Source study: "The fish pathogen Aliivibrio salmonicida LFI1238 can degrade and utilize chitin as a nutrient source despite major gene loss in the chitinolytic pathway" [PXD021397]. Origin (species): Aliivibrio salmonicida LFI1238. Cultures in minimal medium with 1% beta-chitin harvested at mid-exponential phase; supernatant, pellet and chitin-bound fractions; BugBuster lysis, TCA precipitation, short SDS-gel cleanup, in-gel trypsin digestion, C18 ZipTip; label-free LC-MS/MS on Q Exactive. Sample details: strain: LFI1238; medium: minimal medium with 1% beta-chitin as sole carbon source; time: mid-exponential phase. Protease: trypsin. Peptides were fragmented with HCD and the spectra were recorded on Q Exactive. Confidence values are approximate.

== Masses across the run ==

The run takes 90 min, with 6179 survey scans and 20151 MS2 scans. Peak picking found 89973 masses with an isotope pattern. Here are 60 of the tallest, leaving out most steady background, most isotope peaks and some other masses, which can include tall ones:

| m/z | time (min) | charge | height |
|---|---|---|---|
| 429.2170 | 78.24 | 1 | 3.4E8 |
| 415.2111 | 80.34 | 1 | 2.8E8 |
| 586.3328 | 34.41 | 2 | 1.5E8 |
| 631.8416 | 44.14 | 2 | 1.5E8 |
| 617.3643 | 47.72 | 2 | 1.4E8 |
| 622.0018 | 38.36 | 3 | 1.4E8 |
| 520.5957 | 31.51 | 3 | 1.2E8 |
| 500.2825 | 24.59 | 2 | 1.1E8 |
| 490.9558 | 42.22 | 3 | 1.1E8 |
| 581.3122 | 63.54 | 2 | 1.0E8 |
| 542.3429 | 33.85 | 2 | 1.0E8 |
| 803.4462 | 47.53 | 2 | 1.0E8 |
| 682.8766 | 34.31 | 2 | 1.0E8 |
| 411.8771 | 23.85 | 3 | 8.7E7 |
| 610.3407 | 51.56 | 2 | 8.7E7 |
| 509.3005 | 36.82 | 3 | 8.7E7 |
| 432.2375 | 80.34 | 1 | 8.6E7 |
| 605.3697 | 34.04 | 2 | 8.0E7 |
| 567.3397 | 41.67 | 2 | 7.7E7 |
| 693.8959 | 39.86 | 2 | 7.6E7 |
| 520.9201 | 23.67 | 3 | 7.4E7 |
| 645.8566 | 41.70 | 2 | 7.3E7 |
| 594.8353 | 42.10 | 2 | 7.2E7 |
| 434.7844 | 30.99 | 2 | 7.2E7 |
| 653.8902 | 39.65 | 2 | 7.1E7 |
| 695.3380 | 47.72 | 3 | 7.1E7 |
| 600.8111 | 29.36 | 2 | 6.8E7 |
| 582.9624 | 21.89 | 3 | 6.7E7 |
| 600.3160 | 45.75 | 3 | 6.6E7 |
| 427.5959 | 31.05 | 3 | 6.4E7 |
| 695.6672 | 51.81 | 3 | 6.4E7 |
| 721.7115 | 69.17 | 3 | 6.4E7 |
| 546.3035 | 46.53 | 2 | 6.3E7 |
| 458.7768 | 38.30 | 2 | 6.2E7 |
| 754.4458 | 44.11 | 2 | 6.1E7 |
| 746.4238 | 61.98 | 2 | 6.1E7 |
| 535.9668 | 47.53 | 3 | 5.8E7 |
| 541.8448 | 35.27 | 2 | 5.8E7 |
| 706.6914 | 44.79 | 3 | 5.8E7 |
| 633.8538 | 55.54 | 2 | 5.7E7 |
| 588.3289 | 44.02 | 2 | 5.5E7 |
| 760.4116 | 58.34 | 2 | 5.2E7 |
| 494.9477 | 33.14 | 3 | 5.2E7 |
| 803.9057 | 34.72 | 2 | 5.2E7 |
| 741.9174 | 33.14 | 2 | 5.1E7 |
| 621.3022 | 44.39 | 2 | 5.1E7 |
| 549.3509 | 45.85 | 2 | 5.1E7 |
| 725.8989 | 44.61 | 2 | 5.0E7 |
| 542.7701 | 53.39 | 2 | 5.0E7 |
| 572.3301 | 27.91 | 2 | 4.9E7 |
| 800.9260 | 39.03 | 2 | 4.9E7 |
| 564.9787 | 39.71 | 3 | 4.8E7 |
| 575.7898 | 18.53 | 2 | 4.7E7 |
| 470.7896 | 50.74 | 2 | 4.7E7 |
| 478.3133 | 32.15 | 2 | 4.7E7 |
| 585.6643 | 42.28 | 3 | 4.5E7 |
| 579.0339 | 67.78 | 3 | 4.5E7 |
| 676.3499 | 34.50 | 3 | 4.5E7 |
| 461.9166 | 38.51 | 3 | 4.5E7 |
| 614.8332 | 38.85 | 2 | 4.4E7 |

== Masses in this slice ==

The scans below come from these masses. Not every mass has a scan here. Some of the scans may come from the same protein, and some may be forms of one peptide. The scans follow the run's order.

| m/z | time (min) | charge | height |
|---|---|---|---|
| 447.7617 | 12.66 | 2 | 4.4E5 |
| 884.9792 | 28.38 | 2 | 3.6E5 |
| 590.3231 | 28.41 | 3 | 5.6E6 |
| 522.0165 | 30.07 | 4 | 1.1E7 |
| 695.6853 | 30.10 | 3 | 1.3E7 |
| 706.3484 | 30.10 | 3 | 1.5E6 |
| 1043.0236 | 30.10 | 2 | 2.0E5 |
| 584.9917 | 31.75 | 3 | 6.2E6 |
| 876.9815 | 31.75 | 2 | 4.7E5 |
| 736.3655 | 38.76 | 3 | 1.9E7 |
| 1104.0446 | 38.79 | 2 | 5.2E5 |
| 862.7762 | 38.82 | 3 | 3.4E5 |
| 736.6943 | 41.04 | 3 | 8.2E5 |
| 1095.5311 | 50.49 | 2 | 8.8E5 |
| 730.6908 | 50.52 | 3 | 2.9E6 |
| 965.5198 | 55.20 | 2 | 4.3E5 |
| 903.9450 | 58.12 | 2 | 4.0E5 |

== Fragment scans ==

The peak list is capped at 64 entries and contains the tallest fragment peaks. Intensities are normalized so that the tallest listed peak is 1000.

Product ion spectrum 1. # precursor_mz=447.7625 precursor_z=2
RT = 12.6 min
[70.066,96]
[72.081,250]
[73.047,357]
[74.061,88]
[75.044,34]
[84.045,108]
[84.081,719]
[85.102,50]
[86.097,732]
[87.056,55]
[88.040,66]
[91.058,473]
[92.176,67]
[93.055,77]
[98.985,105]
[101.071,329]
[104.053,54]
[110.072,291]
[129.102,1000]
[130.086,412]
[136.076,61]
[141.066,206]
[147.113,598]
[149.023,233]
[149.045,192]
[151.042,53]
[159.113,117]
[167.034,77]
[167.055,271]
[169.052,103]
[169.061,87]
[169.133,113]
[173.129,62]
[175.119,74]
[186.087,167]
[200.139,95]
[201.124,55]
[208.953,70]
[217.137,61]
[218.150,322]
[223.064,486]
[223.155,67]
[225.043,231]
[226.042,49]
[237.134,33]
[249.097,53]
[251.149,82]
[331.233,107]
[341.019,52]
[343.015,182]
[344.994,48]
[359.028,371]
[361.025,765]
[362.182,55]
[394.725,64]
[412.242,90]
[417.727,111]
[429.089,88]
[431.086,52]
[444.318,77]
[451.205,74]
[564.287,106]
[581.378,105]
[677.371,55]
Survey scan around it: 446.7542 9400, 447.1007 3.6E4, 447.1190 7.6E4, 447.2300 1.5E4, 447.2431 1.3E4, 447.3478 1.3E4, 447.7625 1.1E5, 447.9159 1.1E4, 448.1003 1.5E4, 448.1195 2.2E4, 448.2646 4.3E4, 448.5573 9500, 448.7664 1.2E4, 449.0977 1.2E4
Labelled peaks: y1 +K = 147.113 | y2 +A = 218.150 | y3 +I = 331.233 | y4 +L = 444.318 | y5 +H = 581.378 | y7(2+) +NQ = 412.242 | b2 +AN = 186.087 | b4 +QH = 451.205 | b5 +L = 564.287 | b6 +I = 677.371 | y1-H2O = 129.102 | y1-NH3 = 130.086 | y2-H2O = 200.139 | y2-NH3 = 201.124 | b2-NH3 = 169.061 | imm. Q-NH3 = 84.045 | imm. K-NH3 = 84.081 | imm. L/I = 86.097 | imm. N = 87.056 | imm. Q = 101.071 | imm. H = 110.072
Putative IDs:
* ANQHLIAK, very strong, 99%

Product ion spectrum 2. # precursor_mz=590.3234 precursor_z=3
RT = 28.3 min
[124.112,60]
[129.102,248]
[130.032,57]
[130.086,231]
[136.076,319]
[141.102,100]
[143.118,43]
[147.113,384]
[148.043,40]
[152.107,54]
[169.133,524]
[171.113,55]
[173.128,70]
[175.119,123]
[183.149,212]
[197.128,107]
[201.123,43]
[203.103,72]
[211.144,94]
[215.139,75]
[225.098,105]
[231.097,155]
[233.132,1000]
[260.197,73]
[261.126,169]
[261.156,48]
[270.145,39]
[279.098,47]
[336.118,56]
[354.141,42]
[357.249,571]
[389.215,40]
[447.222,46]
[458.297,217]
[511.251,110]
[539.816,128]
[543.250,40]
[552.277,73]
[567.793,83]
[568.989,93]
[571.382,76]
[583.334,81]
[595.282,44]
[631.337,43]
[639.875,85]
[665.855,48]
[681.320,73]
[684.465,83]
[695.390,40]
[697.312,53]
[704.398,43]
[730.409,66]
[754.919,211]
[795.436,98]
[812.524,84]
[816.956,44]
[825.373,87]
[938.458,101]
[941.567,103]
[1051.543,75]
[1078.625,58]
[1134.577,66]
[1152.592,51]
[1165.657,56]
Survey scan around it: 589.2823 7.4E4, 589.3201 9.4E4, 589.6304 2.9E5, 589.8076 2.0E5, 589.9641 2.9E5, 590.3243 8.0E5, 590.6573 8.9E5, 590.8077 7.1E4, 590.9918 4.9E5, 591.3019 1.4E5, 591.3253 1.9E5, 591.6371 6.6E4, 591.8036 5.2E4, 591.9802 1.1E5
Labelled peaks: y1 +K = 147.113 | y2 +I = 260.197 | y3 +P = 357.249 | y4 +T = 458.297 | y5 +I = 571.382 | y6 +I = 684.465 | y7 +Q = 812.524 | y8 +E = 941.567 | y9 +H = 1078.625 | y9(2+) = 539.816 | y10 +S = 1165.657 | y10(2+) = 583.334 | y11(2+) +L = 639.875 | y12(2+) +E = 704.398 | y13(2+) +T = 754.919 | b2 +M[Oxidation]I = 261.126 | b9(2+) = 543.250 | y1-H2O = 129.102 | y1-NH3 = 130.086 | y12-H2O(2+) = 695.390 | b2-CH4SO = 197.128 | b10-CH4SO = 1134.577 | a2 = 233.132 | prec-CH4SO(3+) = 568.989 | internal-LS-CO = 173.128 | internal-PI-CO = 183.149 | internal-LS = 201.123 | internal-TE-CO = 203.103 | internal-PI = 211.144 | internal-IT = 215.139 | internal-SH = 225.098 | internal-TE = 231.097 | internal-SHE = 354.141
Putative IDs:
* M[Oxidation]ITELSHEQIITPIK, very strong, 99%
Looks chimeric with: LGIRPEEYQEYVDR/3 at m/z 589.63, with b2 = 171.113 | y1 = 175.119 | y3 = 389.215 | y4 = 552.277 | y5 = 681.320 | b7 = 795.436

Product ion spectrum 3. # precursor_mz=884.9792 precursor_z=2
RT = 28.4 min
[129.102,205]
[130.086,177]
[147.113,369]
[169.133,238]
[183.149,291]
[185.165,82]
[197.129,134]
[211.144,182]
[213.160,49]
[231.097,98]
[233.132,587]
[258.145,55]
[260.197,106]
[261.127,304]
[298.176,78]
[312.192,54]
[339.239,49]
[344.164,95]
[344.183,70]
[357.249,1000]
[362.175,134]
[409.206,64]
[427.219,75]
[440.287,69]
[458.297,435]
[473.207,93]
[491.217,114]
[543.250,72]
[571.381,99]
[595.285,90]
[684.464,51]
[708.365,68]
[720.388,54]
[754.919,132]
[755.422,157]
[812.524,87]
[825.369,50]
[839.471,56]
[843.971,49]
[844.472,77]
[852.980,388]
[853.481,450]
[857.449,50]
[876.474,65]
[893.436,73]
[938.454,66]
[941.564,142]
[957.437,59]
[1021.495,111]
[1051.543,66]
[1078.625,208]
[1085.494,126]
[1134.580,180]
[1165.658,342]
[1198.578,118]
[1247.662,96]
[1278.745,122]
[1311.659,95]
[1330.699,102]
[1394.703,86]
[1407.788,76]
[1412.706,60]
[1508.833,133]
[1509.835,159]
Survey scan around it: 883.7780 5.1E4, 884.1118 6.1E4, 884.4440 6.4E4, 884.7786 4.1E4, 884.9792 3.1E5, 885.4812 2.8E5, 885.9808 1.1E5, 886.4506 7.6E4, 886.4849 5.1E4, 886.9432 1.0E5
The same neutral mass as scan 2, in a different charge state and at about the same time. Recurring here: scan 2's y4, y5, y6, y7, y8, y9, y10 and y13(2+).
Labelled peaks: y1 +K = 147.113 | y2 +I = 260.197 | y3 +P = 357.249 | y4 +T = 458.297 | y5 +I = 571.381 | y6 +I = 684.464 | y7 +Q = 812.524 | y8 +E = 941.564 | y9 +H = 1078.625 | y10 +S = 1165.658 | y11 +L = 1278.745 | y12 +E = 1407.788 | y13 +T = 1508.833 | y13(2+) = 754.919 | b2 +M[Oxidation]I = 261.127 | b3 +T = 362.175 | b4 +E = 491.217 | b8 = 957.437 | b9 +Q = 1085.494 | b9(2+) = 543.250 | b10 +I = 1198.578 | b11 +I = 1311.659 | b12 +T = 1412.706 | y1-H2O = 129.102 | y1-NH3 = 130.086 | y3-H2O = 339.239 | y4-H2O = 440.287 | b2-CH4SO = 197.129 | b3-CH4SO = 298.176 | b3-H2O = 344.164 | b4-CH4SO = 427.219 | b4-H2O = 473.207 | b8-CH4SO = 893.436 | b9-CH4SO = 1021.495 | b10-CH4SO = 1134.580 | b11-CH4SO = 1247.662 | b12-H2O = 1394.703 | a2 = 233.132 | prec-CH4SO(2+) = 852.980 | internal-PI-CO = 183.149 | internal-PI = 211.144 | internal-TE = 231.097 | internal-ITP = 312.192 | internal-ITE = 344.183 | y13(2+)+i = 755.422 | prec-CH4SO(2+)+i = 853.481 | y13+i = 1509.835
Putative IDs:
* M[Oxidation]ITELSHEQIITPIK, very strong, 99%

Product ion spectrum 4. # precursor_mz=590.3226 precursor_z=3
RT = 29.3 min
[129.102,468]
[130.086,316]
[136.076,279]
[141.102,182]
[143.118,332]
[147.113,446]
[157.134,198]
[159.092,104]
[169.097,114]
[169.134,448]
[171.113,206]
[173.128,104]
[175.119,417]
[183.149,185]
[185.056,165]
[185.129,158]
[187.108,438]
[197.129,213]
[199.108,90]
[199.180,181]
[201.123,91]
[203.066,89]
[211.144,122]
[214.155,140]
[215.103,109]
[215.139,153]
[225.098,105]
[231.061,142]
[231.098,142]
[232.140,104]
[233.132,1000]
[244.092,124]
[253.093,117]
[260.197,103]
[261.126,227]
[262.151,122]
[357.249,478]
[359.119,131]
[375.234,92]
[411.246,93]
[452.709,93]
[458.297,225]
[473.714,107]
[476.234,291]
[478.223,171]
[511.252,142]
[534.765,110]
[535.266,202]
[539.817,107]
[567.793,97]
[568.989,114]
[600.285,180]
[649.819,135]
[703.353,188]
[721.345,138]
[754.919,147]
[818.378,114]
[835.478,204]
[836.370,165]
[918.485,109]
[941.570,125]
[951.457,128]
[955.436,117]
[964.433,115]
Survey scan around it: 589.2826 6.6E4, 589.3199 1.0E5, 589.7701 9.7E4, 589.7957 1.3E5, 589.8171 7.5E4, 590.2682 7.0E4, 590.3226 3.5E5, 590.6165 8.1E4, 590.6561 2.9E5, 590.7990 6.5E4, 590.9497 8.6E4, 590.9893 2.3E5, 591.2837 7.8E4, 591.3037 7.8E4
Same neutral mass as scan 3, at another charge. Shared peaks include scan 3's b2, y1, y2, y3, y4, y8 and y13(2+).
Labelled peaks: y1 +K = 147.113 | y2 +I = 260.197 | y3 +P = 357.249 | y4 +T = 458.297 | y8 = 941.570 | y9(2+) +H = 539.817 | y13(2+) = 754.919 | b2 +M[Oxidation]I = 261.126 | y1-H2O = 129.102 | y1-NH3 = 130.086 | b2-CH4SO = 197.129 | a2 = 233.132 | prec-CH4SO(3+) = 568.989
Putative IDs:
* M[Oxidation]ITELSHEQIITPIK, very strong, 99%

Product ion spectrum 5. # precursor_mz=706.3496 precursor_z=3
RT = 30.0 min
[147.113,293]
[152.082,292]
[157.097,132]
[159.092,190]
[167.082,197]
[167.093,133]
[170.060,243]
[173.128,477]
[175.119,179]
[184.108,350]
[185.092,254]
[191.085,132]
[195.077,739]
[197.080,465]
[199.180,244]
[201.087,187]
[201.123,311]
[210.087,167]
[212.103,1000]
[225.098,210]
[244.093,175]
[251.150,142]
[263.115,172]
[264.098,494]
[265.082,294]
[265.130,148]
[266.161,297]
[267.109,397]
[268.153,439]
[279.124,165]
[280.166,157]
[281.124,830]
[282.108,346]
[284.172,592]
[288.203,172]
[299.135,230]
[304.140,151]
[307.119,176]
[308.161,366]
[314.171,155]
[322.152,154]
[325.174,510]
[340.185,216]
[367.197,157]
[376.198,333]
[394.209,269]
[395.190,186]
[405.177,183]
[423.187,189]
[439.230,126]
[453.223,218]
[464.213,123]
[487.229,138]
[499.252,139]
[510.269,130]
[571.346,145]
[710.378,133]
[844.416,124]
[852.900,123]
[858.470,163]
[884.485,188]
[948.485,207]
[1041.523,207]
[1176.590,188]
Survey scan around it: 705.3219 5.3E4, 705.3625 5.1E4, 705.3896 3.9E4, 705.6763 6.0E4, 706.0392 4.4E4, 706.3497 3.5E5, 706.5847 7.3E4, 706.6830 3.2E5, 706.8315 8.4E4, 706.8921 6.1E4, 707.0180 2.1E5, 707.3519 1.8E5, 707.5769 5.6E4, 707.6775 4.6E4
Labelled peaks: y1 +K = 147.113 | y2 +H = 284.172 | b2 +NP = 212.103 | b3 +S = 299.135 | b5 +LS = 499.252 | y2-H2O = 266.161 | b2-NH3 = 195.077 | b3-H2O = 281.124 | b3-NH3 = 282.108 | b4-H2O = 394.209 | b4-NH3 = 395.190 | a2 = 184.108 | internal-TSHL = 439.230 | imm. W = 159.092
Putative IDs:
* NPSLSLATSHLTTEYW[Dioxidation]HK, very weak, 30%

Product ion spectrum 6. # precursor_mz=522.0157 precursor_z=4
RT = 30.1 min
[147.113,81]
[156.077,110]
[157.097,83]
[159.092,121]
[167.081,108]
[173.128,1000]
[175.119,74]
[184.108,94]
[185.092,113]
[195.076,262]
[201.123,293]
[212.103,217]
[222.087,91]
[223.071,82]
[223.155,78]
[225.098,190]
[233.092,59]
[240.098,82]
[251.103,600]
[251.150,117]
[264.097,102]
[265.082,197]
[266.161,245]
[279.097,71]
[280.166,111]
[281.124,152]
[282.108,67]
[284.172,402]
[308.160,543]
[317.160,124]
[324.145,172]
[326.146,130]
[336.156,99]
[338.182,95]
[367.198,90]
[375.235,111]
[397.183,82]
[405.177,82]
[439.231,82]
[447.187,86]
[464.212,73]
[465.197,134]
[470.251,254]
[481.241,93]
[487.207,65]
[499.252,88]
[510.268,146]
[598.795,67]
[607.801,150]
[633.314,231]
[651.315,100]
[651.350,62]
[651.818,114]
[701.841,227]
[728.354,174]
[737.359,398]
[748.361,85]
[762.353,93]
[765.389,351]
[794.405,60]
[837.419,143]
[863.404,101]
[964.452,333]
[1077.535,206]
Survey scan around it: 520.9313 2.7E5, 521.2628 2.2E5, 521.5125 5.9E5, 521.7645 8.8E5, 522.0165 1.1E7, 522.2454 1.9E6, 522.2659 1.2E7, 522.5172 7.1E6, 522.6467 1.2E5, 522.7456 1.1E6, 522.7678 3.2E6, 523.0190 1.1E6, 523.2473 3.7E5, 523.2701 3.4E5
Labelled peaks: y1 +K = 147.113 | y2 +H = 284.172 | y3 +W = 470.251 | y4 +Y = 633.314 | y4(2+) = 317.160 | y5 +E = 762.353 | y6 +T = 863.404 | y7 +T = 964.452 | y8 +L = 1077.535 | y9(2+) +H = 607.801 | y10(2+) +S = 651.315 | y11(2+) +T = 701.841 | y12(2+) +A = 737.359 | y14(2+) +SL = 837.419 | b2 +NP = 212.103 | b5 +SLS = 499.252 | y2-H2O = 266.161 | y9-H2O(2+) = 598.795 | y12-H2O(2+) = 728.354 | b2-NH3 = 195.076 | b3-H2O = 281.124 | b3-NH3 = 282.108 | b5-H2O = 481.241 | a2 = 184.108 | internal-TSH = 326.146 | internal-SHL = 338.182 | internal-ATSH = 397.183 | internal-TSHL = 439.231 | internal-YWH = 487.207 | imm. W = 159.092 | y10(2+)+i = 651.818
Putative IDs:
* NPSLSLATSHLTTEYWHK, very strong, 99%

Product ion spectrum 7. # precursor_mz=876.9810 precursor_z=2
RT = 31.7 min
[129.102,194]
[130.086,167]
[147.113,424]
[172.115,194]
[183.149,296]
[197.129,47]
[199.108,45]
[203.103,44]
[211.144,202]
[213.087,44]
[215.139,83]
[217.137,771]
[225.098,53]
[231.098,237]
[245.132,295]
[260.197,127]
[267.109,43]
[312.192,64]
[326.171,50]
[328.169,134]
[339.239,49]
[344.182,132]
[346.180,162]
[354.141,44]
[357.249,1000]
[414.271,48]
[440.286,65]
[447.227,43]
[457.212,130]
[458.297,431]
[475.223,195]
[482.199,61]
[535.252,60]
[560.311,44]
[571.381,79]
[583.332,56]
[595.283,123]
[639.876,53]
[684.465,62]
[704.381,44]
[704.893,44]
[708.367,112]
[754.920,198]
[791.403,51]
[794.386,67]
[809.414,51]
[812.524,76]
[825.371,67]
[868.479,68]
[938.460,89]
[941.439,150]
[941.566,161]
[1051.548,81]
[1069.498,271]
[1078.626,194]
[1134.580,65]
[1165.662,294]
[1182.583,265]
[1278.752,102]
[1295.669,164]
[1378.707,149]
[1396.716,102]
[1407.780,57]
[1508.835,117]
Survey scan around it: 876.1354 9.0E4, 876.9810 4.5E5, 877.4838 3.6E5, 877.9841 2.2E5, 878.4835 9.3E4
Against scan 3, this peptide measures about 16.00 Da lighter. Shared peaks include scan 3's y7, y8, y9, y10, y11, y12, y13 and y13(2+). Shifted by that mass: that scan's b2 to 245.132, b3 to 346.180, b4 to 475.223, b8 to 941.439, b9 to 1069.498.
Labelled peaks: y1 +K = 147.113 | y2 +I = 260.197 | y3 +P = 357.249 | y4 +T = 458.297 | y5 +I = 571.381 | y6 +I = 684.465 | y7 +Q = 812.524 | y8 +E = 941.566 | y9 +H = 1078.626 | y10 +S = 1165.662 | y10(2+) = 583.332 | y11 +L = 1278.752 | y11(2+) = 639.876 | y12 +E = 1407.780 | y13 +T = 1508.835 | y13(2+) = 754.920 | b2 +MI = 245.132 | b3 +T = 346.180 | b4 +E = 475.223 | b8 = 941.439 | b9 +Q = 1069.498 | b9(2+) = 535.252 | b10 +I = 1182.583 | b11 +I = 1295.669 | b12 +T = 1396.716 | y1-H2O = 129.102 | y1-NH3 = 130.086 | y3-H2O = 339.239 | y4-H2O = 440.286 | b3-H2O = 328.169 | b4-H2O = 457.212 | b7-H2O = 794.386 | b12-H2O = 1378.707 | a2 = 217.137 | a4 = 447.227 | internal-PI-CO = 183.149 | internal-IT-H2O = 197.129 | internal-TP = 199.108 | internal-TE-CO = 203.103 | internal-PI = 211.144 | internal-TE-H2O = 213.087 | internal-IT = 215.139 | internal-SH = 225.098 | internal-TE = 231.098 | internal-HE = 267.109 | internal-ITP = 312.192 | internal-ITE-H2O = 326.171 | internal-ITE = 344.182 | internal-SHE = 354.141 | internal-SHEQ = 482.199
Putative IDs:
* MITELSHEQIITPIK, very strong, 99%

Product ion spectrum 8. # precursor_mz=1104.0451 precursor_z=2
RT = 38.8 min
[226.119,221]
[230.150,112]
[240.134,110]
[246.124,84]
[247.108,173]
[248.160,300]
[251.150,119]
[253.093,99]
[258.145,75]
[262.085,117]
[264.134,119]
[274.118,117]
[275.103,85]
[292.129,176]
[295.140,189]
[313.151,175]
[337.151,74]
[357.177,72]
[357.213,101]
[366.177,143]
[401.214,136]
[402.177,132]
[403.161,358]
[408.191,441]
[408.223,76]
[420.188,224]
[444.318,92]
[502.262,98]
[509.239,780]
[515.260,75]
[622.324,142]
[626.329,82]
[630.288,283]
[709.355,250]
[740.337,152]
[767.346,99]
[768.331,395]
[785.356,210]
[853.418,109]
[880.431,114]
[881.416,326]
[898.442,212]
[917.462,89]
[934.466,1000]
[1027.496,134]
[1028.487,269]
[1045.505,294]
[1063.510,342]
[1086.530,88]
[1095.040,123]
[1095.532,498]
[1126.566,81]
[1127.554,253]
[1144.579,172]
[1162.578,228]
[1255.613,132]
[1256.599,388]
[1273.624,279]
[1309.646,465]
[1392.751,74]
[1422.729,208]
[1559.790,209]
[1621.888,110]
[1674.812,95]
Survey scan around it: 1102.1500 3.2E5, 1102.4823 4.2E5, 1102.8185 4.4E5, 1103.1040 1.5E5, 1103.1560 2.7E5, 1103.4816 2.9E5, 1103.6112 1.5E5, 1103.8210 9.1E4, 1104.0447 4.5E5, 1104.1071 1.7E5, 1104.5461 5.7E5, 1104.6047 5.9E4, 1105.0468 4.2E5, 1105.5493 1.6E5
Labelled peaks: y2 +TK = 248.160 | y3 +C[Carbamidomethyl] = 408.191 | y4 +T = 509.239 | y5 +I = 622.324 | y6 +S = 709.355 | y8 +PQ = 934.466 | y9 +E = 1063.510 | y10 +V = 1162.578 | y11 +F = 1309.646 | y12 +L = 1422.729 | y13 +H = 1559.790 | y14 +D = 1674.812 | b2 +QY = 292.129 | b3 +Q = 420.188 | b6 +LDH = 785.356 | b7 +L = 898.442 | b8 +F = 1045.505 | b9 +V = 1144.579 | b10 +E = 1273.624 | y2-H2O = 230.150 | b2-H2O = 274.118 | b2-NH3 = 275.103 | b3-H2O = 402.177 | b3-NH3 = 403.161 | b4-H2O = 515.260 | b5-H2O = 630.288 | b6-H2O = 767.346 | b6-NH3 = 768.331 | b7-H2O = 880.431 | b7-NH3 = 881.416 | b8-H2O = 1027.496 | b8-NH3 = 1028.487 | b9-H2O = 1126.566 | b9-NH3 = 1127.554 | b10-H2O = 1255.613 | b10-NH3 = 1256.599 | a2 = 264.134 | prec-H2O(2+) = 1095.040 | prec-NH3(2+) = 1095.532 | internal-PQ = 226.119 | internal-HL = 251.150 | internal-DH = 253.093 | internal-TC[Carbamidomethyl] = 262.085 | internal-PQS-H2O = 295.140 | internal-PQS = 313.151 | internal-QLD = 357.177 | internal-LDH = 366.177
Putative IDs:
* QYQLDHLFVEPQSITC[Carbamidomethyl]TK, very strong, 99%

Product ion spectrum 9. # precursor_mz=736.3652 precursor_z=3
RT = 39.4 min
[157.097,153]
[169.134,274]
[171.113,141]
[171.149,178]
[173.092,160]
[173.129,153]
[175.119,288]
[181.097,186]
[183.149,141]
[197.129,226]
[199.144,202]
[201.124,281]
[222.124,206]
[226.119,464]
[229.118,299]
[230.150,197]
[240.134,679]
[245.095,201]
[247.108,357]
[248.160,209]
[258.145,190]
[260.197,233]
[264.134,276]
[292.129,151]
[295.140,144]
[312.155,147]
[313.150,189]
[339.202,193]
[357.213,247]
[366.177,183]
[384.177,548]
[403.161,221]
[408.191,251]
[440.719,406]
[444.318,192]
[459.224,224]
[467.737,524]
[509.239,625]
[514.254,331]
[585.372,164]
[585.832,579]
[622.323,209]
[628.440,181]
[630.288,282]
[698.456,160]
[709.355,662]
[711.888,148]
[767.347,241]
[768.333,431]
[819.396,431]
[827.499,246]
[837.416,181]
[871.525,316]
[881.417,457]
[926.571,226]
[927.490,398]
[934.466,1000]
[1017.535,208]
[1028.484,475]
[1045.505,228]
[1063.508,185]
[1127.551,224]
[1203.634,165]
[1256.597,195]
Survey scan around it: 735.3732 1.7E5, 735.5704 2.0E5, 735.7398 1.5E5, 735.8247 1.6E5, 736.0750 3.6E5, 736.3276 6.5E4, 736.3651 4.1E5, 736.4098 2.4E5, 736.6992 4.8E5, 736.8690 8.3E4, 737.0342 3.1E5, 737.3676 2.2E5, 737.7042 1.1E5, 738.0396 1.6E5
Same neutral mass as scan 8, in a different charge state. Recurring here: scan 8's b8, y2, y3, y4, y5, y6, y8 and y9.
Labelled peaks: y2 +TK = 248.160 | y3 +C[Carbamidomethyl] = 408.191 | y4 +T = 509.239 | y5 +I = 622.323 | y6 +S = 709.355 | y7 +Q = 837.416 | y8 +P = 934.466 | y8(2+) = 467.737 | y9 +E = 1063.508 | b2 +QY = 292.129 | b8 = 1045.505 | y2-H2O = 230.150 | y7-H2O = 819.396 | y8-NH3(2+) = 459.224 | b3-NH3 = 403.161 | b5-H2O = 630.288 | b6-H2O = 767.347 | b6-NH3 = 768.333 | b6-H2O(2+) = 384.177 | b7-NH3 = 881.417 | b7-H2O(2+) = 440.719 | b8-NH3 = 1028.484 | b8-H2O(2+) = 514.254 | b9-NH3 = 1127.551 | b10-NH3 = 1256.597 | a2 = 264.134 | internal-SI-CO = 173.129 | internal-SI = 201.124 | internal-PQ = 226.119 | internal-LD = 229.118 | internal-PQS-H2O = 295.140 | internal-PQS = 313.150 | internal-LDH = 366.177
Putative IDs:
* QYQLDHLFVEPQSITC[Carbamidomethyl]TK, very strong, 99%
Looks chimeric with: EKVEVTKDYEINEAIALLK/3 at m/z 735.74, with b2 = 258.145 | y2 = 260.197 | b3 = 357.213 | y4 = 444.318 | y6 = 628.440 | y8 = 871.525

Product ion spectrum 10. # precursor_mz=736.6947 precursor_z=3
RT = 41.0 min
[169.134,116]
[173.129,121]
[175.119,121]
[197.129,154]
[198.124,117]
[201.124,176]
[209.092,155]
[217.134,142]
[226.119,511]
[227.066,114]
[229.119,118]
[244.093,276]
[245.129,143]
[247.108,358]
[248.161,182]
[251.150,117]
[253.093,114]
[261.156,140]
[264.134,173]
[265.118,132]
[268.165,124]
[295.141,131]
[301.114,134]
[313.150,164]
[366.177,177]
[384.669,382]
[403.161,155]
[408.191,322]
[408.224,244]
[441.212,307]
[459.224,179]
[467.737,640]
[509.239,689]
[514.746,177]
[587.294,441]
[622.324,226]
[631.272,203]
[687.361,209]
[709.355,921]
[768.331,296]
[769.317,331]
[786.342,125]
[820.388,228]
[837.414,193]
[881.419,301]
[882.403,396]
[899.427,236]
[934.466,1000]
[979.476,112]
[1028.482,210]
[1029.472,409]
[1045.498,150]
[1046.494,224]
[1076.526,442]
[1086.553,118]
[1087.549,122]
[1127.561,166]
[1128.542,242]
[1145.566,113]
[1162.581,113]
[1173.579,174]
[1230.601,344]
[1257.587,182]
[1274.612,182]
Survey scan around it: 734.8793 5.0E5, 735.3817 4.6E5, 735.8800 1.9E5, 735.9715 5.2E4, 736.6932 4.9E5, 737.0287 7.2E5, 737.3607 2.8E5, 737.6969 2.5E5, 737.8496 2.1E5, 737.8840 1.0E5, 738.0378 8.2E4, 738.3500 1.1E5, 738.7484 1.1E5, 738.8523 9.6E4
Compared with scan 8, the neutral mass is about 0.99 Da heavier. Recurring here: scan 8's y2, y3, y4, y5, y6, y8 and y10. Shifted by that mass: scan 8's b6 to 786.342, b7 to 899.427, b8 to 1046.494, b9 to 1145.566, b10 to 1274.612.
Labelled peaks: y2 +TK = 248.161 | y3 +C[Carbamidomethyl] = 408.191 | y4 +T = 509.239 | y5 +I = 622.324 | y6 +S = 709.355 | y7 +Q = 837.414 | y8 +P = 934.466 | y8(2+) = 467.737 | y10 +VE = 1162.581 | b6 = 786.342 | b7 +L = 899.427 | b8 +F = 1046.494 | b9 +V = 1145.566 | b10 +E = 1274.612 | y7-NH3 = 820.388 | y8-NH3(2+) = 459.224 | y9-H2O = 1045.498 | b3-H2O = 403.161 | b5-H2O = 631.272 | b6-H2O = 768.331 | b6-NH3 = 769.317 | b6-H2O(2+) = 384.669 | b7-H2O = 881.419 | b7-NH3 = 882.403 | b7-H2O(2+) = 441.212 | b8-H2O = 1028.482 | b8-NH3 = 1029.472 | b8-H2O(2+) = 514.746 | b9-H2O = 1127.561 | b9-NH3 = 1128.542 | b10-NH3 = 1257.587 | a2 = 264.134 | internal-SI-CO = 173.129 | internal-PQ-CO = 198.124 | internal-SI = 201.124 | internal-PQ = 226.119 | internal-LD = 229.119 | internal-HL = 251.150 | internal-DH = 253.093 | internal-PQS-H2O = 295.141 | internal-PQS = 313.150 | internal-LDH = 366.177
Putative IDs:
* QYQ[Deamidated]LDHLFVEPQSITC[Carbamidomethyl]TK, strong, 90%

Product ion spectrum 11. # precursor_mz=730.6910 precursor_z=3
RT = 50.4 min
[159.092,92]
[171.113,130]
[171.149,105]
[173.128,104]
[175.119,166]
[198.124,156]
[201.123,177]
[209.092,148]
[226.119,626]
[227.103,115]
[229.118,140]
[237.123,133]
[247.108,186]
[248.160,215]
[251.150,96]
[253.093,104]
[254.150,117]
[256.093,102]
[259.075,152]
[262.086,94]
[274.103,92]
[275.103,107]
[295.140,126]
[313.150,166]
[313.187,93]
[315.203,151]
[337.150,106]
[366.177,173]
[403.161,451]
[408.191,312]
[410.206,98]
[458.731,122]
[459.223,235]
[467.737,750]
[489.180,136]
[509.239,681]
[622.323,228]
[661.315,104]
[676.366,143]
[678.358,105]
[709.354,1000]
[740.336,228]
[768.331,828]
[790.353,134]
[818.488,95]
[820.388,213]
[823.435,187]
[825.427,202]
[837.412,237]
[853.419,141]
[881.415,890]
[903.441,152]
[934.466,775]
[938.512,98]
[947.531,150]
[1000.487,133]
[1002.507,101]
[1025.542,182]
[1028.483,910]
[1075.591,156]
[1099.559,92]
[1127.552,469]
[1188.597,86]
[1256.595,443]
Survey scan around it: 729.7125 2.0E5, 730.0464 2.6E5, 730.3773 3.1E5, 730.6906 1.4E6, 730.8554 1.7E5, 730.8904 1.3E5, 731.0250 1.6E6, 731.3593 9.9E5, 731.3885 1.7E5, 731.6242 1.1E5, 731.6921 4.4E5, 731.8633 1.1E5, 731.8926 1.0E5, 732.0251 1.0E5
Compared with scan 9, this peptide measures about 17.02 Da lighter. Shared peaks include scan 9's y2, y3, y4, y5, y6, y7, y8 and y8(2+). Moved by the same mass: that scan's b2 to 275.103, b8 to 1028.483.
Labelled peaks: y2 +TK = 248.160 | y3 +C[Carbamidomethyl] = 408.191 | y4 +T = 509.239 | y5 +I = 622.323 | y6 +S = 709.354 | y7 +Q = 837.412 | y8 +P = 934.466 | y8(2+) = 467.737 | b2 +[Gln->pyro-Glu]-QY = 275.103 | b3 +Q = 403.161 | b6 +LDH = 768.331 | b7 +L = 881.415 | b8 +F = 1028.483 | b9 +V = 1127.552 | b10 +E = 1256.595 | y7-NH3 = 820.388 | y7-H2O(2+) = 410.206 | y8-H2O(2+) = 458.731 | y8-NH3(2+) = 459.223 | a2 = 247.108 | a6 = 740.336 | a7 = 853.419 | a8 = 1000.487 | a9 = 1099.559 | internal-SI-CO = 173.128 | internal-PQ-CO = 198.124 | internal-SI = 201.123 | internal-EP-H2O = 209.092 | internal-PQ = 226.119 | internal-EP = 227.103 | internal-LD = 229.118 | internal-HL = 251.150 | internal-DH = 253.093 | internal-TC[Carbamidomethyl] = 262.086 | internal-PQS-H2O = 295.140 | internal-PQS = 313.150 | internal-LDH = 366.177
Putative IDs:
* [Gln->pyro-Glu]-QYQLDHLFVEPQSITC[Carbamidomethyl]TK, very strong, 99%
Looks chimeric with: VVNVGDEVEVM[Oxidation]VLEIDEER/3 at m/z 730.36, with y1 = 175.119 | b3 = 313.187 | y5 = 661.315 | y6 = 790.353 | y7 = 903.441 | y8 = 1002.507

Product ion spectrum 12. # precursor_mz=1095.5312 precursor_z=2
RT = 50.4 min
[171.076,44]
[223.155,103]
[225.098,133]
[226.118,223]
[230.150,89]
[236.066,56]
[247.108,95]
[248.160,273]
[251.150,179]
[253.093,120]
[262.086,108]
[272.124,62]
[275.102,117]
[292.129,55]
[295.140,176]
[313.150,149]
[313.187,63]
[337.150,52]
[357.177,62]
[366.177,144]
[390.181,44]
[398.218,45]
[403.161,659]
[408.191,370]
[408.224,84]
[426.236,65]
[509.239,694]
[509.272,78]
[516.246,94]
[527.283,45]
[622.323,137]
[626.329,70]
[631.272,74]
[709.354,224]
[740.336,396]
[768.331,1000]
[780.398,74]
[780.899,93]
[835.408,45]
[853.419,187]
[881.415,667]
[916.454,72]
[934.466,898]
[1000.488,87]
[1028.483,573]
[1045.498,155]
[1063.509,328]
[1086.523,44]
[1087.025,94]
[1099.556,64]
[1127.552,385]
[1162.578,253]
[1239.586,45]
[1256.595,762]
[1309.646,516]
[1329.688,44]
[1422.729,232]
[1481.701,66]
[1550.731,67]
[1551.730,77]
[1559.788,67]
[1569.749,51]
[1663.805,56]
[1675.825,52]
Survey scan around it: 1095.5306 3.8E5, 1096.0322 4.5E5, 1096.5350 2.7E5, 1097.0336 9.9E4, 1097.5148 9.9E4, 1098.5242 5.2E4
Same neutral mass as scan 11, in a different charge state and at about the same time. Recurring here: that scan's b9, b10, y2, y3, y4, y5, y6 and y8.
Labelled peaks: y2 +TK = 248.160 | y3 +C[Carbamidomethyl] = 408.191 | y4 +T = 509.239 | y5 +I = 622.323 | y6 +S = 709.354 | y8 +PQ = 934.466 | y9 +E = 1063.509 | y10 +V = 1162.578 | y11 +F = 1309.646 | y12 +L = 1422.729 | y13 +H = 1559.788 | y13(2+) = 780.398 | b2 +[Gln->pyro-Glu]-QY = 275.102 | b3 +Q = 403.161 | b4 +L = 516.246 | b5 +D = 631.272 | b6 +H = 768.331 | b7 +L = 881.415 | b8 +F = 1028.483 | b9 +V = 1127.552 | b10 +E = 1256.595 | b12 +PQ = 1481.701 | y2-H2O = 230.150 | y3-H2O = 390.181 | y8-H2O = 916.454 | y9-H2O = 1045.498 | b13-H2O = 1550.731 | b14-H2O = 1663.805 | a2 = 247.108 | a6 = 740.336 | a7 = 853.419 | a8 = 1000.488 | a9 = 1099.556 | prec-H2O(2+) = 1086.523 | prec-NH3(2+) = 1087.025 | internal-HL-CO = 223.155 | internal-DH-CO = 225.098 | internal-PQ = 226.118 | internal-HL = 251.150 | internal-DH = 253.093 | internal-TC[Carbamidomethyl] = 262.086 | internal-YQ = 292.129 | internal-PQS-H2O = 295.140 | internal-PQS = 313.150 | internal-QLD = 357.177 | internal-LDH = 366.177 | internal-HLF = 398.218 | internal-PQSI = 426.236 | internal-PQSIT = 527.283 | y13(2+)+i = 780.899 | b13-H2O+i = 1551.730
Putative IDs:
* [Gln->pyro-Glu]-QYQLDHLFVEPQSITC[Carbamidomethyl]TK, very strong, 99%

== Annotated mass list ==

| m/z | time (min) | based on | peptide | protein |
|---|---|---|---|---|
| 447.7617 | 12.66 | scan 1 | ANQHLIAK | bibC |
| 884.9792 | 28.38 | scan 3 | M[Oxidation]ITELSHEQIITPIK | bibC |
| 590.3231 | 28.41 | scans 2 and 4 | M[Oxidation]ITELSHEQIITPIK | bibC |
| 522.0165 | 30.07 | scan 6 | NPSLSLATSHLTTEYWHK | bibC |
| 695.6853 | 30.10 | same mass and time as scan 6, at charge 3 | NPSLSLATSHLTTEYWHK | bibC |
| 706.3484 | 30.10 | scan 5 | NPSLSLATSHLTTEYW[Dioxidation]HK (only a guess) | bibC, if the peptide is right |
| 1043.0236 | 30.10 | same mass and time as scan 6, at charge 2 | NPSLSLATSHLTTEYWHK | bibC |
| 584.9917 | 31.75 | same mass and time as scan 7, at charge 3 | MITELSHEQIITPIK | bibC |
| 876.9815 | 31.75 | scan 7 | MITELSHEQIITPIK | bibC |
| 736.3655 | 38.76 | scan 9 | QYQLDHLFVEPQSITC[Carbamidomethyl]TK | bibC |
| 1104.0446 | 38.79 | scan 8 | QYQLDHLFVEPQSITC[Carbamidomethyl]TK | bibC |
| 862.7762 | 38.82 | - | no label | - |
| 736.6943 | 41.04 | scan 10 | QYQ[Deamidated]LDHLFVEPQSITC[Carbamidomethyl]TK | bibC |
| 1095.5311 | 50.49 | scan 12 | [Gln->pyro-Glu]-QYQLDHLFVEPQSITC[Carbamidomethyl]TK | bibC |
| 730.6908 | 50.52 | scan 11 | [Gln->pyro-Glu]-QYQLDHLFVEPQSITC[Carbamidomethyl]TK | bibC |
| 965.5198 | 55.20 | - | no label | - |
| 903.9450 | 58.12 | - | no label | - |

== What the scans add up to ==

- Scans 1, 2, 3, 4, 6, 7, 8, 9, 10, 11 and 12: 4 peptides of Bisucaberin biosynthesis protein C (bibC, B6EP94). These scans cover residues 207-247 and 278-295 of its 819 residues. Scan 5 may belong here too.